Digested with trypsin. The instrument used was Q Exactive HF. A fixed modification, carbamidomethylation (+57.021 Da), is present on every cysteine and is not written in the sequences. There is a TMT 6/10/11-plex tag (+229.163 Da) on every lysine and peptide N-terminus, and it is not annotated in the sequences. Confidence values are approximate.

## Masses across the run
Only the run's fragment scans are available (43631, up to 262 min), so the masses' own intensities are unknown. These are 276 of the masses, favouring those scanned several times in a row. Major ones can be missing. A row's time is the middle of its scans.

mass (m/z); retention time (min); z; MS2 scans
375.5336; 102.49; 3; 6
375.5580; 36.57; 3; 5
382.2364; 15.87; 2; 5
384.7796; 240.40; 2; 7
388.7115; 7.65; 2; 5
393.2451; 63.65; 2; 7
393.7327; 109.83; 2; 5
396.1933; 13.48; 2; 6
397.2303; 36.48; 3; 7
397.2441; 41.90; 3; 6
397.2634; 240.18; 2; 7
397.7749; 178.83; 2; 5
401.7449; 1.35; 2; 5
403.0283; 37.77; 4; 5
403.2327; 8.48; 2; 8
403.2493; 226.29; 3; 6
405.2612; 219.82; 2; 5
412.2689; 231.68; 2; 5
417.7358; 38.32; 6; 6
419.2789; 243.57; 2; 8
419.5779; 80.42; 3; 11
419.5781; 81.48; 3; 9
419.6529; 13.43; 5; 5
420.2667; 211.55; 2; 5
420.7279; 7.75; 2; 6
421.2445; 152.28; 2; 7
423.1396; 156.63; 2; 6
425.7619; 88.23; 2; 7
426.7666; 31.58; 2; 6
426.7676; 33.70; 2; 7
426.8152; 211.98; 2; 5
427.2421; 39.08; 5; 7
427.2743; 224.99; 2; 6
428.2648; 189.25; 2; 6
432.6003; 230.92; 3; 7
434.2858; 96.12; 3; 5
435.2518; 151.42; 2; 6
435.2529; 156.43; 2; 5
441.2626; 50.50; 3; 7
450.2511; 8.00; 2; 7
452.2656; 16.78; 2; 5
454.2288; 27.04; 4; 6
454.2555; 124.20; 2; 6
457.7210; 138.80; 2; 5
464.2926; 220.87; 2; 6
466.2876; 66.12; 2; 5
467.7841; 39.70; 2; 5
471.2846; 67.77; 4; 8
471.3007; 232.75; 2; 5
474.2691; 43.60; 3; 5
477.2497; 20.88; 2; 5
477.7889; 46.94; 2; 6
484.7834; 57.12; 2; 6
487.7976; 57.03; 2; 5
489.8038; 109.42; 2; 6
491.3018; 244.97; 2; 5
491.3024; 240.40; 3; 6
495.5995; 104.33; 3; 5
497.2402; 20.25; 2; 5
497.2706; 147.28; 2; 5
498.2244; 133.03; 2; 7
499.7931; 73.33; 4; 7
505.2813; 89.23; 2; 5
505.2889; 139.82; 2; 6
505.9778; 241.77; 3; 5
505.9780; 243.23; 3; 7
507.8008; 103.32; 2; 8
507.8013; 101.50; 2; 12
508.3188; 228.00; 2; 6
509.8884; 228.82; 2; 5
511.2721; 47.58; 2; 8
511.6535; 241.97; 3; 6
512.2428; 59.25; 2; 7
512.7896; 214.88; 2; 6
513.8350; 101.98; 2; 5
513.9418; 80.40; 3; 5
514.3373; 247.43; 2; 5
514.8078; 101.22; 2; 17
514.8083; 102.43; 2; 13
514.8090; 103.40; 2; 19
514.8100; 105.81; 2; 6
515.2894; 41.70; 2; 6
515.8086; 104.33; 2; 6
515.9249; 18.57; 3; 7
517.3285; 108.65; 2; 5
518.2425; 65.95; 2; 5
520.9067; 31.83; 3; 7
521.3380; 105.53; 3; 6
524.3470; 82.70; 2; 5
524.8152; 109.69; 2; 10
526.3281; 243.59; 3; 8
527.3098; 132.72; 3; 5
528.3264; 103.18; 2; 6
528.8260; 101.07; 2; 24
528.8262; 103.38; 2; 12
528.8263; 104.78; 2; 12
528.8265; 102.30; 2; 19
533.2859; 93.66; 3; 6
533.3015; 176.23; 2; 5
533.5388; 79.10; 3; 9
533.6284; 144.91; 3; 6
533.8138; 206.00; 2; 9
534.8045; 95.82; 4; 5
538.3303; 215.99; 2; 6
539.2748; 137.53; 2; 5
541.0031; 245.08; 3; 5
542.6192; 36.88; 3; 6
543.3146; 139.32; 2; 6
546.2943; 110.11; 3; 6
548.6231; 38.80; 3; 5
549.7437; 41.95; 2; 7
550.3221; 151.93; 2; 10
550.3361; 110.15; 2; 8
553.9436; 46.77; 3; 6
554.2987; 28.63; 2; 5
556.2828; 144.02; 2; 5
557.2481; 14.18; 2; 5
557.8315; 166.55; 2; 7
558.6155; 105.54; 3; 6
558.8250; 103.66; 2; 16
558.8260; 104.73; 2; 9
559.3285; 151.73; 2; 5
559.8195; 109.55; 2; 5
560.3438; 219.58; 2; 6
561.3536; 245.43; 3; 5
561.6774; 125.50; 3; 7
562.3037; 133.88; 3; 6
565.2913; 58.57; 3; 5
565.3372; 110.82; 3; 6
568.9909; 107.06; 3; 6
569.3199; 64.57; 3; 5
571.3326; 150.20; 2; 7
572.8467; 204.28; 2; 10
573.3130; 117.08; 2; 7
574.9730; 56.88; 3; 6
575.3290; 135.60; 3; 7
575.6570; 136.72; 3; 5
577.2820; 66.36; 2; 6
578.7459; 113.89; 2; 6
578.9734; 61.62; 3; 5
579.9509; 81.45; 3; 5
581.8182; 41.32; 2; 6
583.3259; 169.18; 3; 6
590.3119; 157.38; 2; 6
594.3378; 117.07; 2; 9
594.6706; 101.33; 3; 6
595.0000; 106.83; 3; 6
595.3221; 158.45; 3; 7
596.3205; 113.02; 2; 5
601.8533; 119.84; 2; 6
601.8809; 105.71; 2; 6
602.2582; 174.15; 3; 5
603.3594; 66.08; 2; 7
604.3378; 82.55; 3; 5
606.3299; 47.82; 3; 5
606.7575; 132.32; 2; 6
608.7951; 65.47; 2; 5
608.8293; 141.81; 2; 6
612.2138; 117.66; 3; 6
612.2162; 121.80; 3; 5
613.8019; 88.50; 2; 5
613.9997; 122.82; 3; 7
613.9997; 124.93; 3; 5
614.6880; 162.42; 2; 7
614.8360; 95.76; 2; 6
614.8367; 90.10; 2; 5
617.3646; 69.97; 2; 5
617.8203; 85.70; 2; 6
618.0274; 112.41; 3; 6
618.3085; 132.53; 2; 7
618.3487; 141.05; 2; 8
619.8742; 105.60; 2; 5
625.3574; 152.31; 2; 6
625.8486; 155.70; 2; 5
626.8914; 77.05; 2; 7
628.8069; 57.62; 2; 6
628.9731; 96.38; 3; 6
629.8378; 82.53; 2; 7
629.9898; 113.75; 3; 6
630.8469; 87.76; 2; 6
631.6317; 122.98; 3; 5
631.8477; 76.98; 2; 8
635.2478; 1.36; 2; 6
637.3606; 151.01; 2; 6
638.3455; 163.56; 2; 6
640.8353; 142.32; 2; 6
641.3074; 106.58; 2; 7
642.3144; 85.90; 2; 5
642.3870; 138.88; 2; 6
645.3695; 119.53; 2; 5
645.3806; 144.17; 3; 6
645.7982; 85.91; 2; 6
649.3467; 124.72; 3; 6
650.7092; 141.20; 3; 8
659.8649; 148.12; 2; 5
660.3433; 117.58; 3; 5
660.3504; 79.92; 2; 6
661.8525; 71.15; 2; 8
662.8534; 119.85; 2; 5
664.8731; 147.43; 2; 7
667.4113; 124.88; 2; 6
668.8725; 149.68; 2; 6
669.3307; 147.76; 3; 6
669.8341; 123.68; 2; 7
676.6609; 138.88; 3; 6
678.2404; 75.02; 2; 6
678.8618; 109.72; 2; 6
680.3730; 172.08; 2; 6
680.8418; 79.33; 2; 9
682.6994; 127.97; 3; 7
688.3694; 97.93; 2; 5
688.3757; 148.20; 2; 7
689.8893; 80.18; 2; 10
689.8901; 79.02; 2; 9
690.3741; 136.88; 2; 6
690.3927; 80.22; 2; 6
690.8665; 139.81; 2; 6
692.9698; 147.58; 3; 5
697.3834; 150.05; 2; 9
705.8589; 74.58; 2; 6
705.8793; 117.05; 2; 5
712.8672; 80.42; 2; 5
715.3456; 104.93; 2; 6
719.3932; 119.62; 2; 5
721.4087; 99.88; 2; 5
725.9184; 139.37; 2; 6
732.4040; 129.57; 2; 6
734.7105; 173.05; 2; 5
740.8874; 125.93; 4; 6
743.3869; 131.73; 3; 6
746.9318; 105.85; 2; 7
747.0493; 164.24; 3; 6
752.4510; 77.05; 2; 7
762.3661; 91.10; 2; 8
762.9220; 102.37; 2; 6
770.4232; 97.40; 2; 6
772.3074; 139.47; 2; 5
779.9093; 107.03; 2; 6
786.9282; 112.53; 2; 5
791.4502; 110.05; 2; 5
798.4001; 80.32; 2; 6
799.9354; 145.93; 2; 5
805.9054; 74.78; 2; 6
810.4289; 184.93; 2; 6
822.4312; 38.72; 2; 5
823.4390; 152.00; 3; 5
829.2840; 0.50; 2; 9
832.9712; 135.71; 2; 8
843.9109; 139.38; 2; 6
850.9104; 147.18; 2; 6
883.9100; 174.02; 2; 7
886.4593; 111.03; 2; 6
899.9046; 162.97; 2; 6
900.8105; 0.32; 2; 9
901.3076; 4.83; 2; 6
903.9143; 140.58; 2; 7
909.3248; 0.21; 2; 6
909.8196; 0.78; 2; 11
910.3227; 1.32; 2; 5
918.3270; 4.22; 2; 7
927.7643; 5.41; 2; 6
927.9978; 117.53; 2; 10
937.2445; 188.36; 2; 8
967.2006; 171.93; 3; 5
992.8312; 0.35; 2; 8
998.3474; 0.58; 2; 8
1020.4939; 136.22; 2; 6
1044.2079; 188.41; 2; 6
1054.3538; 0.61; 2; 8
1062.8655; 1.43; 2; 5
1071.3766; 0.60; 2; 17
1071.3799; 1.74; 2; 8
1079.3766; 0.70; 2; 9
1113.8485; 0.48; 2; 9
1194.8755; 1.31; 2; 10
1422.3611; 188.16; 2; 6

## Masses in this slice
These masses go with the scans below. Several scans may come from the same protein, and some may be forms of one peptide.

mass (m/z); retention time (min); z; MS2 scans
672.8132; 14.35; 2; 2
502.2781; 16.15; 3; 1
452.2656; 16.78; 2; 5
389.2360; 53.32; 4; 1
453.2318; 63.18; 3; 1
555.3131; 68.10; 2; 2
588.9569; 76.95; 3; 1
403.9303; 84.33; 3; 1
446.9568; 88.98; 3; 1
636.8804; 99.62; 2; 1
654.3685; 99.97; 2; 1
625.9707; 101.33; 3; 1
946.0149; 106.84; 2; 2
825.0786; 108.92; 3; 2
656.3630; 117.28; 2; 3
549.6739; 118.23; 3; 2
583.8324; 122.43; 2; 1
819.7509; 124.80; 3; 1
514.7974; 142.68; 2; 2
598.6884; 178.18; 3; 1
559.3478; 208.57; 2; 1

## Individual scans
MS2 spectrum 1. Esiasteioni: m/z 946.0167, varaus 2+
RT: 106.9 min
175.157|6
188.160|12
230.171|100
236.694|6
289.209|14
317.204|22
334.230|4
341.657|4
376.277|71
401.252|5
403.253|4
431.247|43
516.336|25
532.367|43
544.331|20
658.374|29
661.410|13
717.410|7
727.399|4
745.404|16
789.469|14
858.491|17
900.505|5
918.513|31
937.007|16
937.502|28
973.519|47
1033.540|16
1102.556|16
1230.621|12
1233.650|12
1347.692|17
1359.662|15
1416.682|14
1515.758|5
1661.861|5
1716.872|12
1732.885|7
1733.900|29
Call: SNLNSLDEQEGVK (confident, 99%)
Annotated peaks: 376.277 = y1, 532.367 = y3, 661.410 = y4, 789.469 = y5, 918.513 = y6, 1033.540 = y7, 1233.650 = y9, 1347.692 = y10, 317.204 = b1, 431.247 = b2, 544.331 = b3, 658.374 = b4, 745.404 = b5, 858.491 = b6, 973.519 = b7, 1102.556 = b8, 1230.621 = b9, 1359.662 = b10, 1416.682 = b11, 1515.758 = b12, 900.505 = y6-H2O, 727.399 = b5-H2O, 289.209 = a1, 403.253 = a2, 516.336 = a3, 717.410 = a5, 937.007 = parent-H2O^2, 937.502 = parent-NH3^2, 230.171 = cleaved tag

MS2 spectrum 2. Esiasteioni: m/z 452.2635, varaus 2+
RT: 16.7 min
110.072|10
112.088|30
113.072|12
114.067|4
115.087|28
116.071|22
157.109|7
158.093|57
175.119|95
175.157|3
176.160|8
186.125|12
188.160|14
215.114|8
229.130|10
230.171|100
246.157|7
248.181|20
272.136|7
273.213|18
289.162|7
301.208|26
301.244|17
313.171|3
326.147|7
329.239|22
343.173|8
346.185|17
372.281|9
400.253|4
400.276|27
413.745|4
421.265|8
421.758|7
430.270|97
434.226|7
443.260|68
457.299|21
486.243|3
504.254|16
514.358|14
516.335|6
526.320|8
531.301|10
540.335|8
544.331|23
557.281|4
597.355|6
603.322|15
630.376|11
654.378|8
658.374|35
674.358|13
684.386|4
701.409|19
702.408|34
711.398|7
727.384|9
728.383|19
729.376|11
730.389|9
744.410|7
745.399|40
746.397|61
Call: AVGSNAR (confident, 99%)
Annotated peaks: 175.119 = y1, 246.157 = y2, 504.254 = y5, 603.322 = y6, 301.208 = b1, 400.276 = b2, 457.299 = b3, 544.331 = b4, 658.374 = b5, 157.109 = y1-H2O, 158.093 = y1-NH3, 229.130 = y2-NH3, 343.173 = y3-NH3, 215.114 = y4-H2O^2, 486.243 = y5-H2O, 526.320 = b4-H2O, 711.398 = b6-H2O, 273.213 = a1, 372.281 = a2, 516.335 = a4, 630.376 = a5, 443.260 = parent-H2O^2, 112.088 = imm(R-NH3), 230.171 = cleaved tag

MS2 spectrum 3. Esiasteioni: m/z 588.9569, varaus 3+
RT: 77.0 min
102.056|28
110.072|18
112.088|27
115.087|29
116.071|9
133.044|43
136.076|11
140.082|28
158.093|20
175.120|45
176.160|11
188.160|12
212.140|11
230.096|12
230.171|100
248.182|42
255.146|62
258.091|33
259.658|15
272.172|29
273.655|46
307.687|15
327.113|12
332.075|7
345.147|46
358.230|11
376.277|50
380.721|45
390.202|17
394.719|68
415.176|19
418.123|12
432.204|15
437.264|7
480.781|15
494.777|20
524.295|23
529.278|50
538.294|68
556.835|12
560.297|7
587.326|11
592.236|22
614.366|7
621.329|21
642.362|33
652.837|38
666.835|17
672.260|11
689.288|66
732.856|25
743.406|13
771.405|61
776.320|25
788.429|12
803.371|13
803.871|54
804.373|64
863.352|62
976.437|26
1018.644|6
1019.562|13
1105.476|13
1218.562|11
Call: CRIEISSPCCPR isolated at M+1 (confident, 99%)
Annotated peaks: 175.120 = y1, 272.172 = y2, 432.204 = y3, 592.236 = y4, 689.288 = y5, 345.147 = y5^2, 776.320 = y6, 863.352 = y7, 976.437 = y8, 1105.476 = y9, 1218.562 = y10, 390.202 = b1, 273.655 = b2^2, 788.429 = b4, 394.719 = b4^2, 494.777 = b6^2, 538.294 = b7^2, 666.835 = b9^2, 158.093 = y1-NH3, 255.146 = y2-NH3, 415.176 = y3-NH3, 672.260 = y5-NH3, 529.278 = b2-NH3, 642.362 = b3-NH3, 771.405 = b4-NH3, 230.096 = int PC-CO, 258.091 = int PC, 418.123 = int PCC, 102.056 = imm(E), 112.088 = imm(R-NH3), 133.044 = imm(C(cam)), 230.171 = cleaved tag

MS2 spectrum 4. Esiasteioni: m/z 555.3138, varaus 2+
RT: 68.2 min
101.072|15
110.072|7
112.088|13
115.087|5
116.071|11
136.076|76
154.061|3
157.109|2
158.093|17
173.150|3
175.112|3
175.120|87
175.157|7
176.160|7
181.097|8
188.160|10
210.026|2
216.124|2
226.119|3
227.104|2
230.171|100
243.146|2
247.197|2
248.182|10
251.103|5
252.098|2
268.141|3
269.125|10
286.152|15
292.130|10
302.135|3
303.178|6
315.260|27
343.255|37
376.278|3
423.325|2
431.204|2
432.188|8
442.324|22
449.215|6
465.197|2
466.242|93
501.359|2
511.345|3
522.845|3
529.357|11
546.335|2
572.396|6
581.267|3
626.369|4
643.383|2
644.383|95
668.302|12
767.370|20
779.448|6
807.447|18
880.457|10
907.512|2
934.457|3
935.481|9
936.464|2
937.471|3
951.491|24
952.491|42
Call: IVSDYQR (confident, 99%)
Annotated peaks: 175.120 = y1, 303.178 = y2, 466.242 = y3, 581.267 = y4, 668.302 = y5, 767.370 = y6, 343.255 = b1, 442.324 = b2, 529.357 = b3, 644.383 = b4, 807.447 = b5, 157.109 = y1-H2O, 158.093 = y1-NH3, 286.152 = y2-NH3, 449.215 = y3-NH3, 511.345 = b3-H2O, 626.369 = b4-H2O, 315.260 = a1, 501.359 = a3, 779.448 = a5, 292.130 = int YQ, 302.135 = int VSD, 465.197 = int VSDY, 101.072 = imm(Q), 112.088 = imm(R-NH3), 136.076 = imm(Y), 230.171 = cleaved tag

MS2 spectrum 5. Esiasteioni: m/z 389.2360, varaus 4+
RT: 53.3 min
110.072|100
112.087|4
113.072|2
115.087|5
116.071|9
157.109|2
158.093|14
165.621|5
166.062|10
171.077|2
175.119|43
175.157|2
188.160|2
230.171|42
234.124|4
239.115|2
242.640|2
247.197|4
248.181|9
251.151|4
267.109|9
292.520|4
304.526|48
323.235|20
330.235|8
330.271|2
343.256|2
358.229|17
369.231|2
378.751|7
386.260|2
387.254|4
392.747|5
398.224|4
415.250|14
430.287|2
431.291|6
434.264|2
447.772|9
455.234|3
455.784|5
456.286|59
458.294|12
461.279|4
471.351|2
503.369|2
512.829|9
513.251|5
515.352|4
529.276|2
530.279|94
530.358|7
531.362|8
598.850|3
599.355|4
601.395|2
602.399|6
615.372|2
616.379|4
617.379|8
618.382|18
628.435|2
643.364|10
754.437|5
Call: QGDIHELKR (confident, 99%)
Annotated peaks: 175.119 = y1, 323.235 = y3^2, 456.286 = y5^2, 304.526 = y5^3, 512.829 = y6^2, 598.850 = y8^2, 358.229 = b1, 415.250 = b2, 530.279 = b3, 643.364 = b4, 455.234 = b6^2, 157.109 = y1-H2O, 158.093 = y1-NH3, 515.352 = y2-NH3, 628.435 = y3-NH3, 378.751 = y4-H2O^2, 447.772 = y5-NH3^2, 398.224 = b2-NH3, 513.251 = b3-NH3, 330.235 = a1, 387.254 = a2, 615.372 = a4, 239.115 = int HE-CO, 251.151 = int IH, 267.109 = int HE, 471.351 = int LK, 110.072 = imm(H), 112.087 = imm(R-NH3), 230.171 = cleaved tag, 599.355 = y8^2 13C

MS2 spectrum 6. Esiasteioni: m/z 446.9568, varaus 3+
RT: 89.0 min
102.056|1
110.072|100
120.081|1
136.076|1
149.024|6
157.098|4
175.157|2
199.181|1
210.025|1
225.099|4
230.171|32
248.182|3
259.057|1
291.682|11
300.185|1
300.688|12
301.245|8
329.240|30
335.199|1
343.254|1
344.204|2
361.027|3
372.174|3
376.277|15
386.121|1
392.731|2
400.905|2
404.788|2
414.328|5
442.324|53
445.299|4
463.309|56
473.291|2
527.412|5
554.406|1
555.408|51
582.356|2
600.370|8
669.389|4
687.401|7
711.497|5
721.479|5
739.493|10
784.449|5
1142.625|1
Call: VLLPSHSK (confident, 99%)
Annotated peaks: 376.277 = y1, 463.309 = y2, 600.370 = y3, 300.688 = y3^2, 687.401 = y4, 344.204 = y4^2, 784.449 = y5, 392.731 = y5^2, 329.240 = b1, 442.324 = b2, 555.408 = b3, 739.493 = b5, 445.299 = y2-H2O, 582.356 = y3-H2O, 291.682 = y3-H2O^2, 669.389 = y4-H2O, 335.199 = y4-H2O^2, 721.479 = b5-H2O, 473.291 = b7-H2O^2, 301.245 = a1, 414.328 = a2, 527.412 = a3, 711.497 = a5, 225.099 = int SH, 110.072 = imm(H), 230.171 = cleaved tag

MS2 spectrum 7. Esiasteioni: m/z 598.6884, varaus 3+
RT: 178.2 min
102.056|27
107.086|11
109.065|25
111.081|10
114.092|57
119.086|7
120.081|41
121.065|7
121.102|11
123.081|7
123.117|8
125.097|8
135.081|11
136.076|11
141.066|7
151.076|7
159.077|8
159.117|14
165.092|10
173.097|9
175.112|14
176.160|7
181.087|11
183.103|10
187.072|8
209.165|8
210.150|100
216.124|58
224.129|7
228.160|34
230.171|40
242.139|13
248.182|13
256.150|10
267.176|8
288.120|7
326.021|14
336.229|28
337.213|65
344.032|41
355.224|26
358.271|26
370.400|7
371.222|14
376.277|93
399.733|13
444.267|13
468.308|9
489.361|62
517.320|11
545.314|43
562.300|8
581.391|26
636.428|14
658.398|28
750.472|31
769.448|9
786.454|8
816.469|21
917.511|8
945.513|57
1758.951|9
Call: VDTLTGEVNFLK (confident, 99%)
Annotated peaks: 376.277 = y1, 489.361 = y2, 636.428 = y3, 750.472 = y4, 444.267 = b2, 545.314 = b3, 658.398 = b4, 816.469 = b6, 945.513 = b7, 517.320 = a3, 917.511 = a7, 288.120 = int TGE, 102.056 = imm(E), 120.081 = imm(F), 230.171 = cleaved tag

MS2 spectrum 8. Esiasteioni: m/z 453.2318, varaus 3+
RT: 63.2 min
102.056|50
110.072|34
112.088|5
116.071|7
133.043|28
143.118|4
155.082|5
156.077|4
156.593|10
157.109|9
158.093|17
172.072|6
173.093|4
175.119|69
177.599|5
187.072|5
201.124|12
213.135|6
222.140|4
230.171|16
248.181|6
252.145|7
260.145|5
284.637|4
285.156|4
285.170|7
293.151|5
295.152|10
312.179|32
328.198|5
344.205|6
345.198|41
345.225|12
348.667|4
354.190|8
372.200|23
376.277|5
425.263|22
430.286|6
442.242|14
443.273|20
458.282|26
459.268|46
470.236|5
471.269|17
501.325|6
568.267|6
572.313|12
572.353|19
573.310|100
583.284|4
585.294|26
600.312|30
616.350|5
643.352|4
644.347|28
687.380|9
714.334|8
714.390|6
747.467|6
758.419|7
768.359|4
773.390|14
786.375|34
Call: DLDAECLHR (confident, 99%)
Annotated peaks: 175.119 = y1, 312.179 = y2, 156.593 = y2^2, 425.263 = y3, 213.135 = y3^2, 585.294 = y4, 293.151 = y4^2, 714.334 = y5, 345.198 = b1, 458.282 = b2, 573.310 = b3, 644.347 = b4, 773.390 = b5, 157.109 = y1-H2O, 158.093 = y1-NH3, 295.152 = y2-NH3, 568.267 = y4-NH3, 284.637 = y4-NH3^2, 348.667 = y5-H2O^2, 583.284 = b8-H2O^2, 430.286 = a2, 616.350 = a4, 187.072 = int DA, 102.056 = imm(E), 110.072 = imm(H), 112.088 = imm(R-NH3), 133.043 = imm(C(cam)), 230.171 = cleaved tag

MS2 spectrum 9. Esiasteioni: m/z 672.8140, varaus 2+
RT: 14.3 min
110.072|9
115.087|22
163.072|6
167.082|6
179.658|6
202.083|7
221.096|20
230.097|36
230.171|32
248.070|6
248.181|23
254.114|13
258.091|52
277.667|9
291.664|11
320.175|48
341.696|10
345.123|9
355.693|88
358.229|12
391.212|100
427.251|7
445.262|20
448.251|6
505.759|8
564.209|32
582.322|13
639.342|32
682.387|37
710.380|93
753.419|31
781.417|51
Call: QSHGAAPCSGGS (confident, 99%)
Annotated peaks: 163.072 = y2, 564.209 = y6, 358.229 = b1, 445.262 = b2, 582.322 = b3, 639.342 = b4, 710.380 = b5, 781.417 = b6, 391.212 = b6^2, 202.083 = y3-H2O, 427.251 = b2-H2O, 682.387 = a5, 753.419 = a6, 230.097 = int PC-CO, 248.070 = int CS, 258.091 = int PC, 345.123 = int PCS, 110.072 = imm(H), 230.171 = cleaved tag

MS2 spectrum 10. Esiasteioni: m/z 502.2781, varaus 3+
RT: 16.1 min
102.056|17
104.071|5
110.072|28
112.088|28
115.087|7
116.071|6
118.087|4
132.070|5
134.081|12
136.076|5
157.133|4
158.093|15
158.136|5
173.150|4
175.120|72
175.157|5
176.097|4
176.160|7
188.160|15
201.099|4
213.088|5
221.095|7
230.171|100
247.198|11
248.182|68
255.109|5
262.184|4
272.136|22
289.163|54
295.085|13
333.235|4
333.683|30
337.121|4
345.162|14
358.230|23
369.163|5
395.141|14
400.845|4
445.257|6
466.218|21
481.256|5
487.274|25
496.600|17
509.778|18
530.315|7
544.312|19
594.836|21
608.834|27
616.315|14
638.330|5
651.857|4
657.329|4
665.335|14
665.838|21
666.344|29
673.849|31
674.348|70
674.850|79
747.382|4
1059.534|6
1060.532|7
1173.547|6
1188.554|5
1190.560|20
Call: QEENKENR (confident, 98%)
Annotated peaks: 175.120 = y1, 289.163 = y2, 445.257 = y5^2, 509.778 = y6^2, 358.230 = b1, 487.274 = b2, 616.315 = b3, 544.312 = b5^2, 608.834 = b6^2, 158.093 = y1-NH3, 272.136 = y2-NH3, 496.600 = parent-NH3^3, 102.056 = imm(E), 112.088 = imm(R-NH3), 230.171 = cleaved tag

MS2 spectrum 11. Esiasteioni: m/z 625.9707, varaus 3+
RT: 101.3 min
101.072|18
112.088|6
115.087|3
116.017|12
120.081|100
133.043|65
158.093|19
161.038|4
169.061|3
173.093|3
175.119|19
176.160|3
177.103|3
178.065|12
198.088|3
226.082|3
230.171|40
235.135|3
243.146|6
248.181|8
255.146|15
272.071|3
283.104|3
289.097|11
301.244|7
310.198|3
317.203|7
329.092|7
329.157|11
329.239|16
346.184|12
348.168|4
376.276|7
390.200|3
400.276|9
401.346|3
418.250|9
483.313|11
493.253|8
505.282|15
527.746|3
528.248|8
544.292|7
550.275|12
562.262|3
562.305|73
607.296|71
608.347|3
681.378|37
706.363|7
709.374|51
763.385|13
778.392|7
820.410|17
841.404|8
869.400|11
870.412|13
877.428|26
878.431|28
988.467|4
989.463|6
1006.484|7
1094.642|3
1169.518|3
Call: STSGFCQGGGVGGFGGGR isolated at M+2 (confident, 98%)
Annotated peaks: 175.119 = y1, 346.184 = y4, 493.253 = y5, 550.275 = y6, 607.296 = y7, 706.363 = y8, 763.385 = y9, 820.410 = y10, 877.428 = y11, 317.203 = b1, 418.250 = b2, 505.282 = b3, 562.305 = b4, 709.374 = b5, 869.400 = b6, 158.093 = y1-NH3, 329.157 = y4-NH3, 988.467 = y12-NH3, 544.292 = b4-H2O, 681.378 = a5, 841.404 = a6, 289.097 = int CQ, 101.072 = imm(Q), 112.088 = imm(R-NH3), 120.081 = imm(F), 133.043 = imm(C(cam)), 230.171 = cleaved tag, 878.431 = y11 13C, 989.463 = y12-NH3 13C

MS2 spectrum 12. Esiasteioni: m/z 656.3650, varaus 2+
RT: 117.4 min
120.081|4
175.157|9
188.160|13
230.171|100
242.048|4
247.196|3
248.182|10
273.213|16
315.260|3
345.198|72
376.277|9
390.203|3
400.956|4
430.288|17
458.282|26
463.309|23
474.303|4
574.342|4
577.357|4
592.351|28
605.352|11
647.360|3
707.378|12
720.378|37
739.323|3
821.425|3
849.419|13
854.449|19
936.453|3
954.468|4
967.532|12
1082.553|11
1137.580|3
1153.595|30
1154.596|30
Call: DIFDESK (confident, 99%)
Annotated peaks: 376.277 = y1, 463.309 = y2, 592.351 = y3, 707.378 = y4, 854.449 = y5, 967.532 = y6, 345.198 = b1, 458.282 = b2, 605.352 = b3, 720.378 = b4, 849.419 = b5, 936.453 = b6, 574.342 = y3-H2O, 430.288 = a2, 577.357 = a3, 821.425 = a5, 647.360 = parent-H2O^2, 120.081 = imm(F), 230.171 = cleaved tag

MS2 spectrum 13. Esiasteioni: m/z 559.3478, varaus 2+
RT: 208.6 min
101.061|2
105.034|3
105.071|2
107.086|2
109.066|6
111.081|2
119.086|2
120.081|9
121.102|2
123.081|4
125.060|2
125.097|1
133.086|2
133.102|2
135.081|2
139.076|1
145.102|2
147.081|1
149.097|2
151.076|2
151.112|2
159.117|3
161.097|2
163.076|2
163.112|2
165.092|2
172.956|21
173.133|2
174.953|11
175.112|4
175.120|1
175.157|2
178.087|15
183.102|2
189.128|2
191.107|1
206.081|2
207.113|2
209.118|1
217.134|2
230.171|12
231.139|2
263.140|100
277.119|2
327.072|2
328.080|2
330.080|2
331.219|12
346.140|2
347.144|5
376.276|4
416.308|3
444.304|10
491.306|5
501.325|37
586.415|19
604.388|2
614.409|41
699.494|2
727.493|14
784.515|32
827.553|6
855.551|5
Call: TIGIIGAPF (confident, 99%)
Annotated peaks: 263.140 = y2, 331.219 = b1, 444.304 = b2, 501.325 = b3, 614.409 = b4, 727.493 = b5, 784.515 = b6, 855.551 = b7, 416.308 = a2, 586.415 = a4, 699.494 = a5, 827.553 = a7, 120.081 = imm(F), 230.171 = cleaved tag

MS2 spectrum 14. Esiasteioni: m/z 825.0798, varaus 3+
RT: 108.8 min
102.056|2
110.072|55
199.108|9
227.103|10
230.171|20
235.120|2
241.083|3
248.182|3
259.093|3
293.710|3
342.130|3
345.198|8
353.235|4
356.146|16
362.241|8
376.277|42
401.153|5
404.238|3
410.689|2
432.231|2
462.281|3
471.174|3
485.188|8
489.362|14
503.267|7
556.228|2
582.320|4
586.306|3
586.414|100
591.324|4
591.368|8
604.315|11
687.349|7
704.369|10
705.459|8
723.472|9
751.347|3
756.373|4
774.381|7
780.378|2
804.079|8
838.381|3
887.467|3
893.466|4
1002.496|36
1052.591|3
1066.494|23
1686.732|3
Call: DSATM(+15.99)SLDPEEEAEHPIK (confident, 99%)
Annotated peaks: 376.277 = y1, 489.362 = y2, 586.414 = y3, 293.710 = y3^2, 723.472 = y4, 362.241 = y4^2, 462.281 = y6^2, 1052.591 = y7, 591.324 = y8^2, 704.369 = y10^2, 345.198 = b1, 432.231 = b2, 503.267 = b3, 604.315 = b4, 751.347 = b5, 838.381 = b6, 1066.494 = b8, 705.459 = y4-H2O, 582.320 = y8-H2O^2, 586.306 = b4-H2O, 687.349 = b5-CH4SO, 774.381 = b6-CH4SO, 887.467 = b7-CH4SO, 1002.496 = b8-CH4SO, 404.238 = a2, 199.108 = int PE-CO, 227.103 = int PE, 235.120 = int HP, 241.083 = int EE-H2O, 259.093 = int EE, 342.130 = int DPE, 356.146 = int PEE, 471.174 = int DPEE, 485.188 = int PEEE, 556.228 = int PEEEA, 102.056 = imm(E), 110.072 = imm(H), 230.171 = cleaved tag

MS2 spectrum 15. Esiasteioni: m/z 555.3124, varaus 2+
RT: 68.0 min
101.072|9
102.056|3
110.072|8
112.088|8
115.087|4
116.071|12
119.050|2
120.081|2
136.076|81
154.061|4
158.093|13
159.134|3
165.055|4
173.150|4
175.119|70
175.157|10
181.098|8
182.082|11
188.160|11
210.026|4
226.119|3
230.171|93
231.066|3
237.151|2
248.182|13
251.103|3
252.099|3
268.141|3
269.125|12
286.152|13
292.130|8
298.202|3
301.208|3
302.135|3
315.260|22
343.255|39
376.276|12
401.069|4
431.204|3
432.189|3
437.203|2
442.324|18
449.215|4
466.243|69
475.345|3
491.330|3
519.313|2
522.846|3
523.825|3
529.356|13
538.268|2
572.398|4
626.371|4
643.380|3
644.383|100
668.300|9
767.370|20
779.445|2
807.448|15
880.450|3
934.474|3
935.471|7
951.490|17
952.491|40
The same precursor as scan 4 and at about the same time. Recurring here: scan 4's b2, b3, b4, b5, y1, y3, y5 and y6.
Call: IVSDYQR (confident, 99%)
Annotated peaks: 175.119 = y1, 466.243 = y3, 668.300 = y5, 767.370 = y6, 343.255 = b1, 442.324 = b2, 529.356 = b3, 644.383 = b4, 807.448 = b5, 158.093 = y1-NH3, 286.152 = y2-NH3, 449.215 = y3-NH3, 626.371 = b4-H2O, 315.260 = a1, 292.130 = int YQ, 302.135 = int VSD, 101.072 = imm(Q), 112.088 = imm(R-NH3), 136.076 = imm(Y), 230.171 = cleaved tag

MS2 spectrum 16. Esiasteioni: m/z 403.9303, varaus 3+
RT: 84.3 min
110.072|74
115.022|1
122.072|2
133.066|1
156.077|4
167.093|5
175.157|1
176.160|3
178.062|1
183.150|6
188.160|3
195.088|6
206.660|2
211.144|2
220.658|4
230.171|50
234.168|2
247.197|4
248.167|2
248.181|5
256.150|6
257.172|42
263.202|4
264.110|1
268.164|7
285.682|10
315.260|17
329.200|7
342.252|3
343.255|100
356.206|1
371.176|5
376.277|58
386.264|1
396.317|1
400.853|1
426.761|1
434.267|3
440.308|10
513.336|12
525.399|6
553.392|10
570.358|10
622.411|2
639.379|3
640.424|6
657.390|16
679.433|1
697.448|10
Call: LPISGHK (confident, 99%)
Annotated peaks: 376.277 = y1, 513.336 = y2, 257.172 = y2^2, 570.358 = y3, 285.682 = y3^2, 657.390 = y4, 329.200 = y4^2, 434.267 = y6^2, 343.255 = b1, 440.308 = b2, 553.392 = b3, 640.424 = b4, 697.448 = b5, 639.379 = y4-H2O, 622.411 = b4-H2O, 679.433 = b5-H2O, 315.260 = a1, 525.399 = a3, 167.093 = int GH-CO, 183.150 = int PI-CO, 195.088 = int GH, 211.144 = int PI, 110.072 = imm(H), 230.171 = cleaved tag

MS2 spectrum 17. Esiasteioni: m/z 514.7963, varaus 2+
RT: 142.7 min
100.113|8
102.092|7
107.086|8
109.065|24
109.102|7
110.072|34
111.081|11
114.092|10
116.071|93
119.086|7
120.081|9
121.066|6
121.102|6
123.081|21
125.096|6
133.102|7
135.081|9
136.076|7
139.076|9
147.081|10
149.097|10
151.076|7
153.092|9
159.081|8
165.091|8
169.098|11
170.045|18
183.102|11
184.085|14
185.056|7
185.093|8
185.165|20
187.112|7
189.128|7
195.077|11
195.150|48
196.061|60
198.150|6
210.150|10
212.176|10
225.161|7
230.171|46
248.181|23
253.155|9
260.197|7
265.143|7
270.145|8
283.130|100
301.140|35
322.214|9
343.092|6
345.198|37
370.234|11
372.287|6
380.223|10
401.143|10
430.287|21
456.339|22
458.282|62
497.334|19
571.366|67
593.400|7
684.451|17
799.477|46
Call: DIILDNP (confident, 98%)
Annotated peaks: 116.071 = y1, 345.198 = b1, 458.282 = b2, 571.366 = b3, 684.451 = b4, 799.477 = b5, 430.287 = a2, 230.171 = cleaved tag

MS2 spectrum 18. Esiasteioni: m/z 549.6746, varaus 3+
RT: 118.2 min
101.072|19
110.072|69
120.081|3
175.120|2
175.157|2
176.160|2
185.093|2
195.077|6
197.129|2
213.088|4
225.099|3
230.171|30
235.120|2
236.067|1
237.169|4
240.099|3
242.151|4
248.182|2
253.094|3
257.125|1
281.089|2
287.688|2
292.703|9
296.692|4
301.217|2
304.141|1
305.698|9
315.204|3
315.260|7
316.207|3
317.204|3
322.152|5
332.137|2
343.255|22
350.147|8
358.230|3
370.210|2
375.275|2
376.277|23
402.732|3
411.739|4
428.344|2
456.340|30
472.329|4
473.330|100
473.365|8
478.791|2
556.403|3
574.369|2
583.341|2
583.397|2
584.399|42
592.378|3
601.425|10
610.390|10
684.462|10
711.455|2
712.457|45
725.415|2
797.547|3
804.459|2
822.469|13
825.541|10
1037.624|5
Call: ILQQIPDHPK (confident, 99%)
Annotated peaks: 376.277 = y1, 473.330 = y2, 237.169 = y2^2, 610.390 = y3, 305.698 = y3^2, 725.415 = y4, 822.469 = y5, 411.739 = y5^2, 343.255 = b1, 456.340 = b2, 584.399 = b3, 712.457 = b4, 825.541 = b5, 1037.624 = b7, 592.378 = y3-H2O, 804.459 = y5-H2O, 402.732 = y5-H2O^2, 315.260 = a1, 428.344 = a2, 556.403 = a3, 684.462 = a4, 797.547 = a5, 185.093 = int PD-CO, 213.088 = int PD, 225.099 = int DH-CO, 235.120 = int HP, 242.151 = int LQ, 253.094 = int DH, 257.125 = int QQ, 350.147 = int PDH, 370.210 = int LQQ, 101.072 = imm(Q), 110.072 = imm(H), 230.171 = cleaved tag

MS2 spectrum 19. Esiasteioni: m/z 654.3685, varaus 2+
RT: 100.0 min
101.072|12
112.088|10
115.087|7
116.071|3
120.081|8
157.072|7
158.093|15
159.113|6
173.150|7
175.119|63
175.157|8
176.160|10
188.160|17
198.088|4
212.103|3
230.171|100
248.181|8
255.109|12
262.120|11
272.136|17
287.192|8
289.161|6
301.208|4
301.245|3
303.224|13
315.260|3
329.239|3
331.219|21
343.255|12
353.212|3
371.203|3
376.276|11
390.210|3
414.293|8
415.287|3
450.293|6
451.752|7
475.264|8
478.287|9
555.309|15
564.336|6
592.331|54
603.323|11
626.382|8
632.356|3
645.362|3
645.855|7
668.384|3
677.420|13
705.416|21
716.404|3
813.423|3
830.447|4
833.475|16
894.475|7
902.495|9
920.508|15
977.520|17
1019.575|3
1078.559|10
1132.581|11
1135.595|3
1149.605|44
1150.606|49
Call: TFNIQSVNR (confident, 99%)
Annotated peaks: 175.119 = y1, 289.161 = y2, 475.264 = y4, 603.323 = y5, 716.404 = y6, 830.447 = y7, 977.520 = y8, 331.219 = b1, 478.287 = b2, 592.331 = b3, 705.416 = b4, 833.475 = b5, 920.508 = b6, 1019.575 = b7, 158.093 = y1-NH3, 272.136 = y2-NH3, 371.203 = y3-NH3, 813.423 = y7-NH3, 902.495 = b6-H2O, 303.224 = a1, 450.293 = a2, 564.336 = a3, 677.420 = a4, 645.362 = parent-H2O^2, 645.855 = parent-NH3^2, 262.120 = int FN, 101.072 = imm(Q), 112.088 = imm(R-NH3), 120.081 = imm(F), 230.171 = cleaved tag

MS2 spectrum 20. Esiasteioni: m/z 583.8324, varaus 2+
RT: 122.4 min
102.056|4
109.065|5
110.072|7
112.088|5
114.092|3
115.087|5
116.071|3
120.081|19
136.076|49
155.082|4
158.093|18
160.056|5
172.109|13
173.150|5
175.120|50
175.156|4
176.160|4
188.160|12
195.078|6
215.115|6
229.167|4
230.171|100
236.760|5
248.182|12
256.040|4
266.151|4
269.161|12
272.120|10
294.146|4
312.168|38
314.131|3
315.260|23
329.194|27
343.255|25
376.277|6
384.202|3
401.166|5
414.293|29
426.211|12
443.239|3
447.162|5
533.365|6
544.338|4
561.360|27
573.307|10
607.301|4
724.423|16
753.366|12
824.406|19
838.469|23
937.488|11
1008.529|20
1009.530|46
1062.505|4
Call: LAFYNPGR (confident, 99%)
Annotated peaks: 175.120 = y1, 329.194 = y3, 443.239 = y4, 753.366 = y6, 824.406 = y7, 343.255 = b1, 414.293 = b2, 561.360 = b3, 724.423 = b4, 838.469 = b5, 158.093 = y1-NH3, 215.115 = y2-NH3, 312.168 = y3-NH3, 426.211 = y4-NH3, 315.260 = a1, 533.365 = a3, 155.082 = int PG, 112.088 = imm(R-NH3), 120.081 = imm(F), 136.076 = imm(Y), 230.171 = cleaved tag

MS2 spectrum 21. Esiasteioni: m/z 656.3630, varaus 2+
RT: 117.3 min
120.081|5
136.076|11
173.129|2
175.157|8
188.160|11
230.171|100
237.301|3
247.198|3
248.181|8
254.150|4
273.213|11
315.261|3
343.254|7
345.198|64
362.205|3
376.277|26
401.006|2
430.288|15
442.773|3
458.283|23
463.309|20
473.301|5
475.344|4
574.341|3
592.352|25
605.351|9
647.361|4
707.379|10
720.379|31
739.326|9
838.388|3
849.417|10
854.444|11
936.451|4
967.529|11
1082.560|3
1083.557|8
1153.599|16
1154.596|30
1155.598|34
The same precursor as scan 12 and at about the same time. The peaks in common include scan 12's b5, b6, y1, y2, y3, y4, y5 and y6.
Call: DIFDESK (confident, 99%)
Annotated peaks: 376.277 = y1, 463.309 = y2, 592.352 = y3, 707.379 = y4, 854.444 = y5, 967.529 = y6, 345.198 = b1, 458.283 = b2, 605.351 = b3, 720.379 = b4, 849.417 = b5, 936.451 = b6, 574.341 = y3-H2O, 430.288 = a2, 647.361 = parent-H2O^2, 120.081 = imm(F), 230.171 = cleaved tag

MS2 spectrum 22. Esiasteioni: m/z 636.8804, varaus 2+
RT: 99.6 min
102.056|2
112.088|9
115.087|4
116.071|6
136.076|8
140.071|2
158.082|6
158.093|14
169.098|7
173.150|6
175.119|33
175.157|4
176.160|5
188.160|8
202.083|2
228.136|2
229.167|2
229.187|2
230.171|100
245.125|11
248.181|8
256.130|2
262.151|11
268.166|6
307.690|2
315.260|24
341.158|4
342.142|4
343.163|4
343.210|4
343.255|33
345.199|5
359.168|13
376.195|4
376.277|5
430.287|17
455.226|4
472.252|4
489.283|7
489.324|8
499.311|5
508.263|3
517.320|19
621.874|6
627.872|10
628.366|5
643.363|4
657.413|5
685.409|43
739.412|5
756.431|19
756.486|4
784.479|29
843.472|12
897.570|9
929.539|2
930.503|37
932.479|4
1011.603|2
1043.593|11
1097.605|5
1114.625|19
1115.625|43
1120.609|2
Call: LSSPAVINSR (confident, 99%)
Annotated peaks: 175.119 = y1, 262.151 = y2, 376.195 = y3, 489.283 = y4, 756.431 = y7, 843.472 = y8, 930.503 = y9, 343.255 = b1, 430.287 = b2, 517.320 = b3, 685.409 = b5, 784.479 = b6, 897.570 = b7, 1011.603 = b8, 158.093 = y1-NH3, 245.125 = y2-NH3, 359.168 = y3-NH3, 472.252 = y4-NH3, 739.412 = y7-NH3, 499.311 = b3-H2O, 315.260 = a1, 489.324 = a3, 657.413 = a5, 756.486 = a6, 627.872 = parent-H2O^2, 628.366 = parent-NH3^2, 169.098 = int PA, 202.083 = int NS, 228.136 = int IN, 256.130 = int SPA, 268.166 = int PAV, 343.163 = int SSPA, 112.088 = imm(R-NH3), 230.171 = cleaved tag

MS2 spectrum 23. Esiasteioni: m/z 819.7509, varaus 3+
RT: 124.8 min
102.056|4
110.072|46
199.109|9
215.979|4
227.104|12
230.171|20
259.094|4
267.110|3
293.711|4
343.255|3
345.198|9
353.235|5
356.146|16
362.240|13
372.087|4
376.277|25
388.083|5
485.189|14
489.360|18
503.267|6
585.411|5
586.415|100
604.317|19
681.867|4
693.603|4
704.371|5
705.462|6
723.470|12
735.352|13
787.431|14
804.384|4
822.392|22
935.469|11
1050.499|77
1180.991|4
Against scan 14, this peptide measures about 15.99 Da lighter. Shared peaks include that scan's b4, y1, y2, y3, y3^2, y4, y4^2 and y10^2. Moved by the same mass: that scan's b5 to 735.352, b6 to 822.392, b8 to 1050.499.
Call: DSATMSLDPEEEAEHPIK (confident, 99%)
Annotated peaks: 376.277 = y1, 489.360 = y2, 586.415 = y3, 293.711 = y3^2, 723.470 = y4, 362.240 = y4^2, 704.371 = y10^2, 345.198 = b1, 503.267 = b3, 604.317 = b4, 735.352 = b5, 822.392 = b6, 935.469 = b7, 1050.499 = b8, 705.462 = y4-H2O, 804.384 = b6-H2O, 199.109 = int PE-CO, 227.104 = int PE, 259.094 = int EE, 267.110 = int EH, 356.146 = int PEE, 485.189 = int PEEE, 102.056 = imm(E), 110.072 = imm(H), 230.171 = cleaved tag

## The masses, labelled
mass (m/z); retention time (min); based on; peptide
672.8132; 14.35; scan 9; QSHGAAPCSGGS
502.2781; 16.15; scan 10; QEENKENR
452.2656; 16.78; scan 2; AVGSNAR
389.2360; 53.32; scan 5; QGDIHELKR
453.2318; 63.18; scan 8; DLDAECLHR
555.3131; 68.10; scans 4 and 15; IVSDYQR
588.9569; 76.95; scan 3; CRIEISSPCCPR isolated at M+1
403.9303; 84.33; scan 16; LPISGHK
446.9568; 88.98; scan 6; VLLPSHSK
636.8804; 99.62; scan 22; LSSPAVINSR
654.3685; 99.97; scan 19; TFNIQSVNR
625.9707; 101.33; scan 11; STSGFCQGGGVGGFGGGR isolated at M+2
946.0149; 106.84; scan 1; SNLNSLDEQEGVK
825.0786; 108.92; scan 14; DSATM(+15.99)SLDPEEEAEHPIK
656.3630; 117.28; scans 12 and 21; DIFDESK
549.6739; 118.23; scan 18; ILQQIPDHPK
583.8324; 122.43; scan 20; LAFYNPGR
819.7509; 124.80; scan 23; DSATMSLDPEEEAEHPIK
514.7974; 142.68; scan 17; DIILDNP
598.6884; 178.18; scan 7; VDTLTGEVNFLK
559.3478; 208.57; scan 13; TIGIIGAPF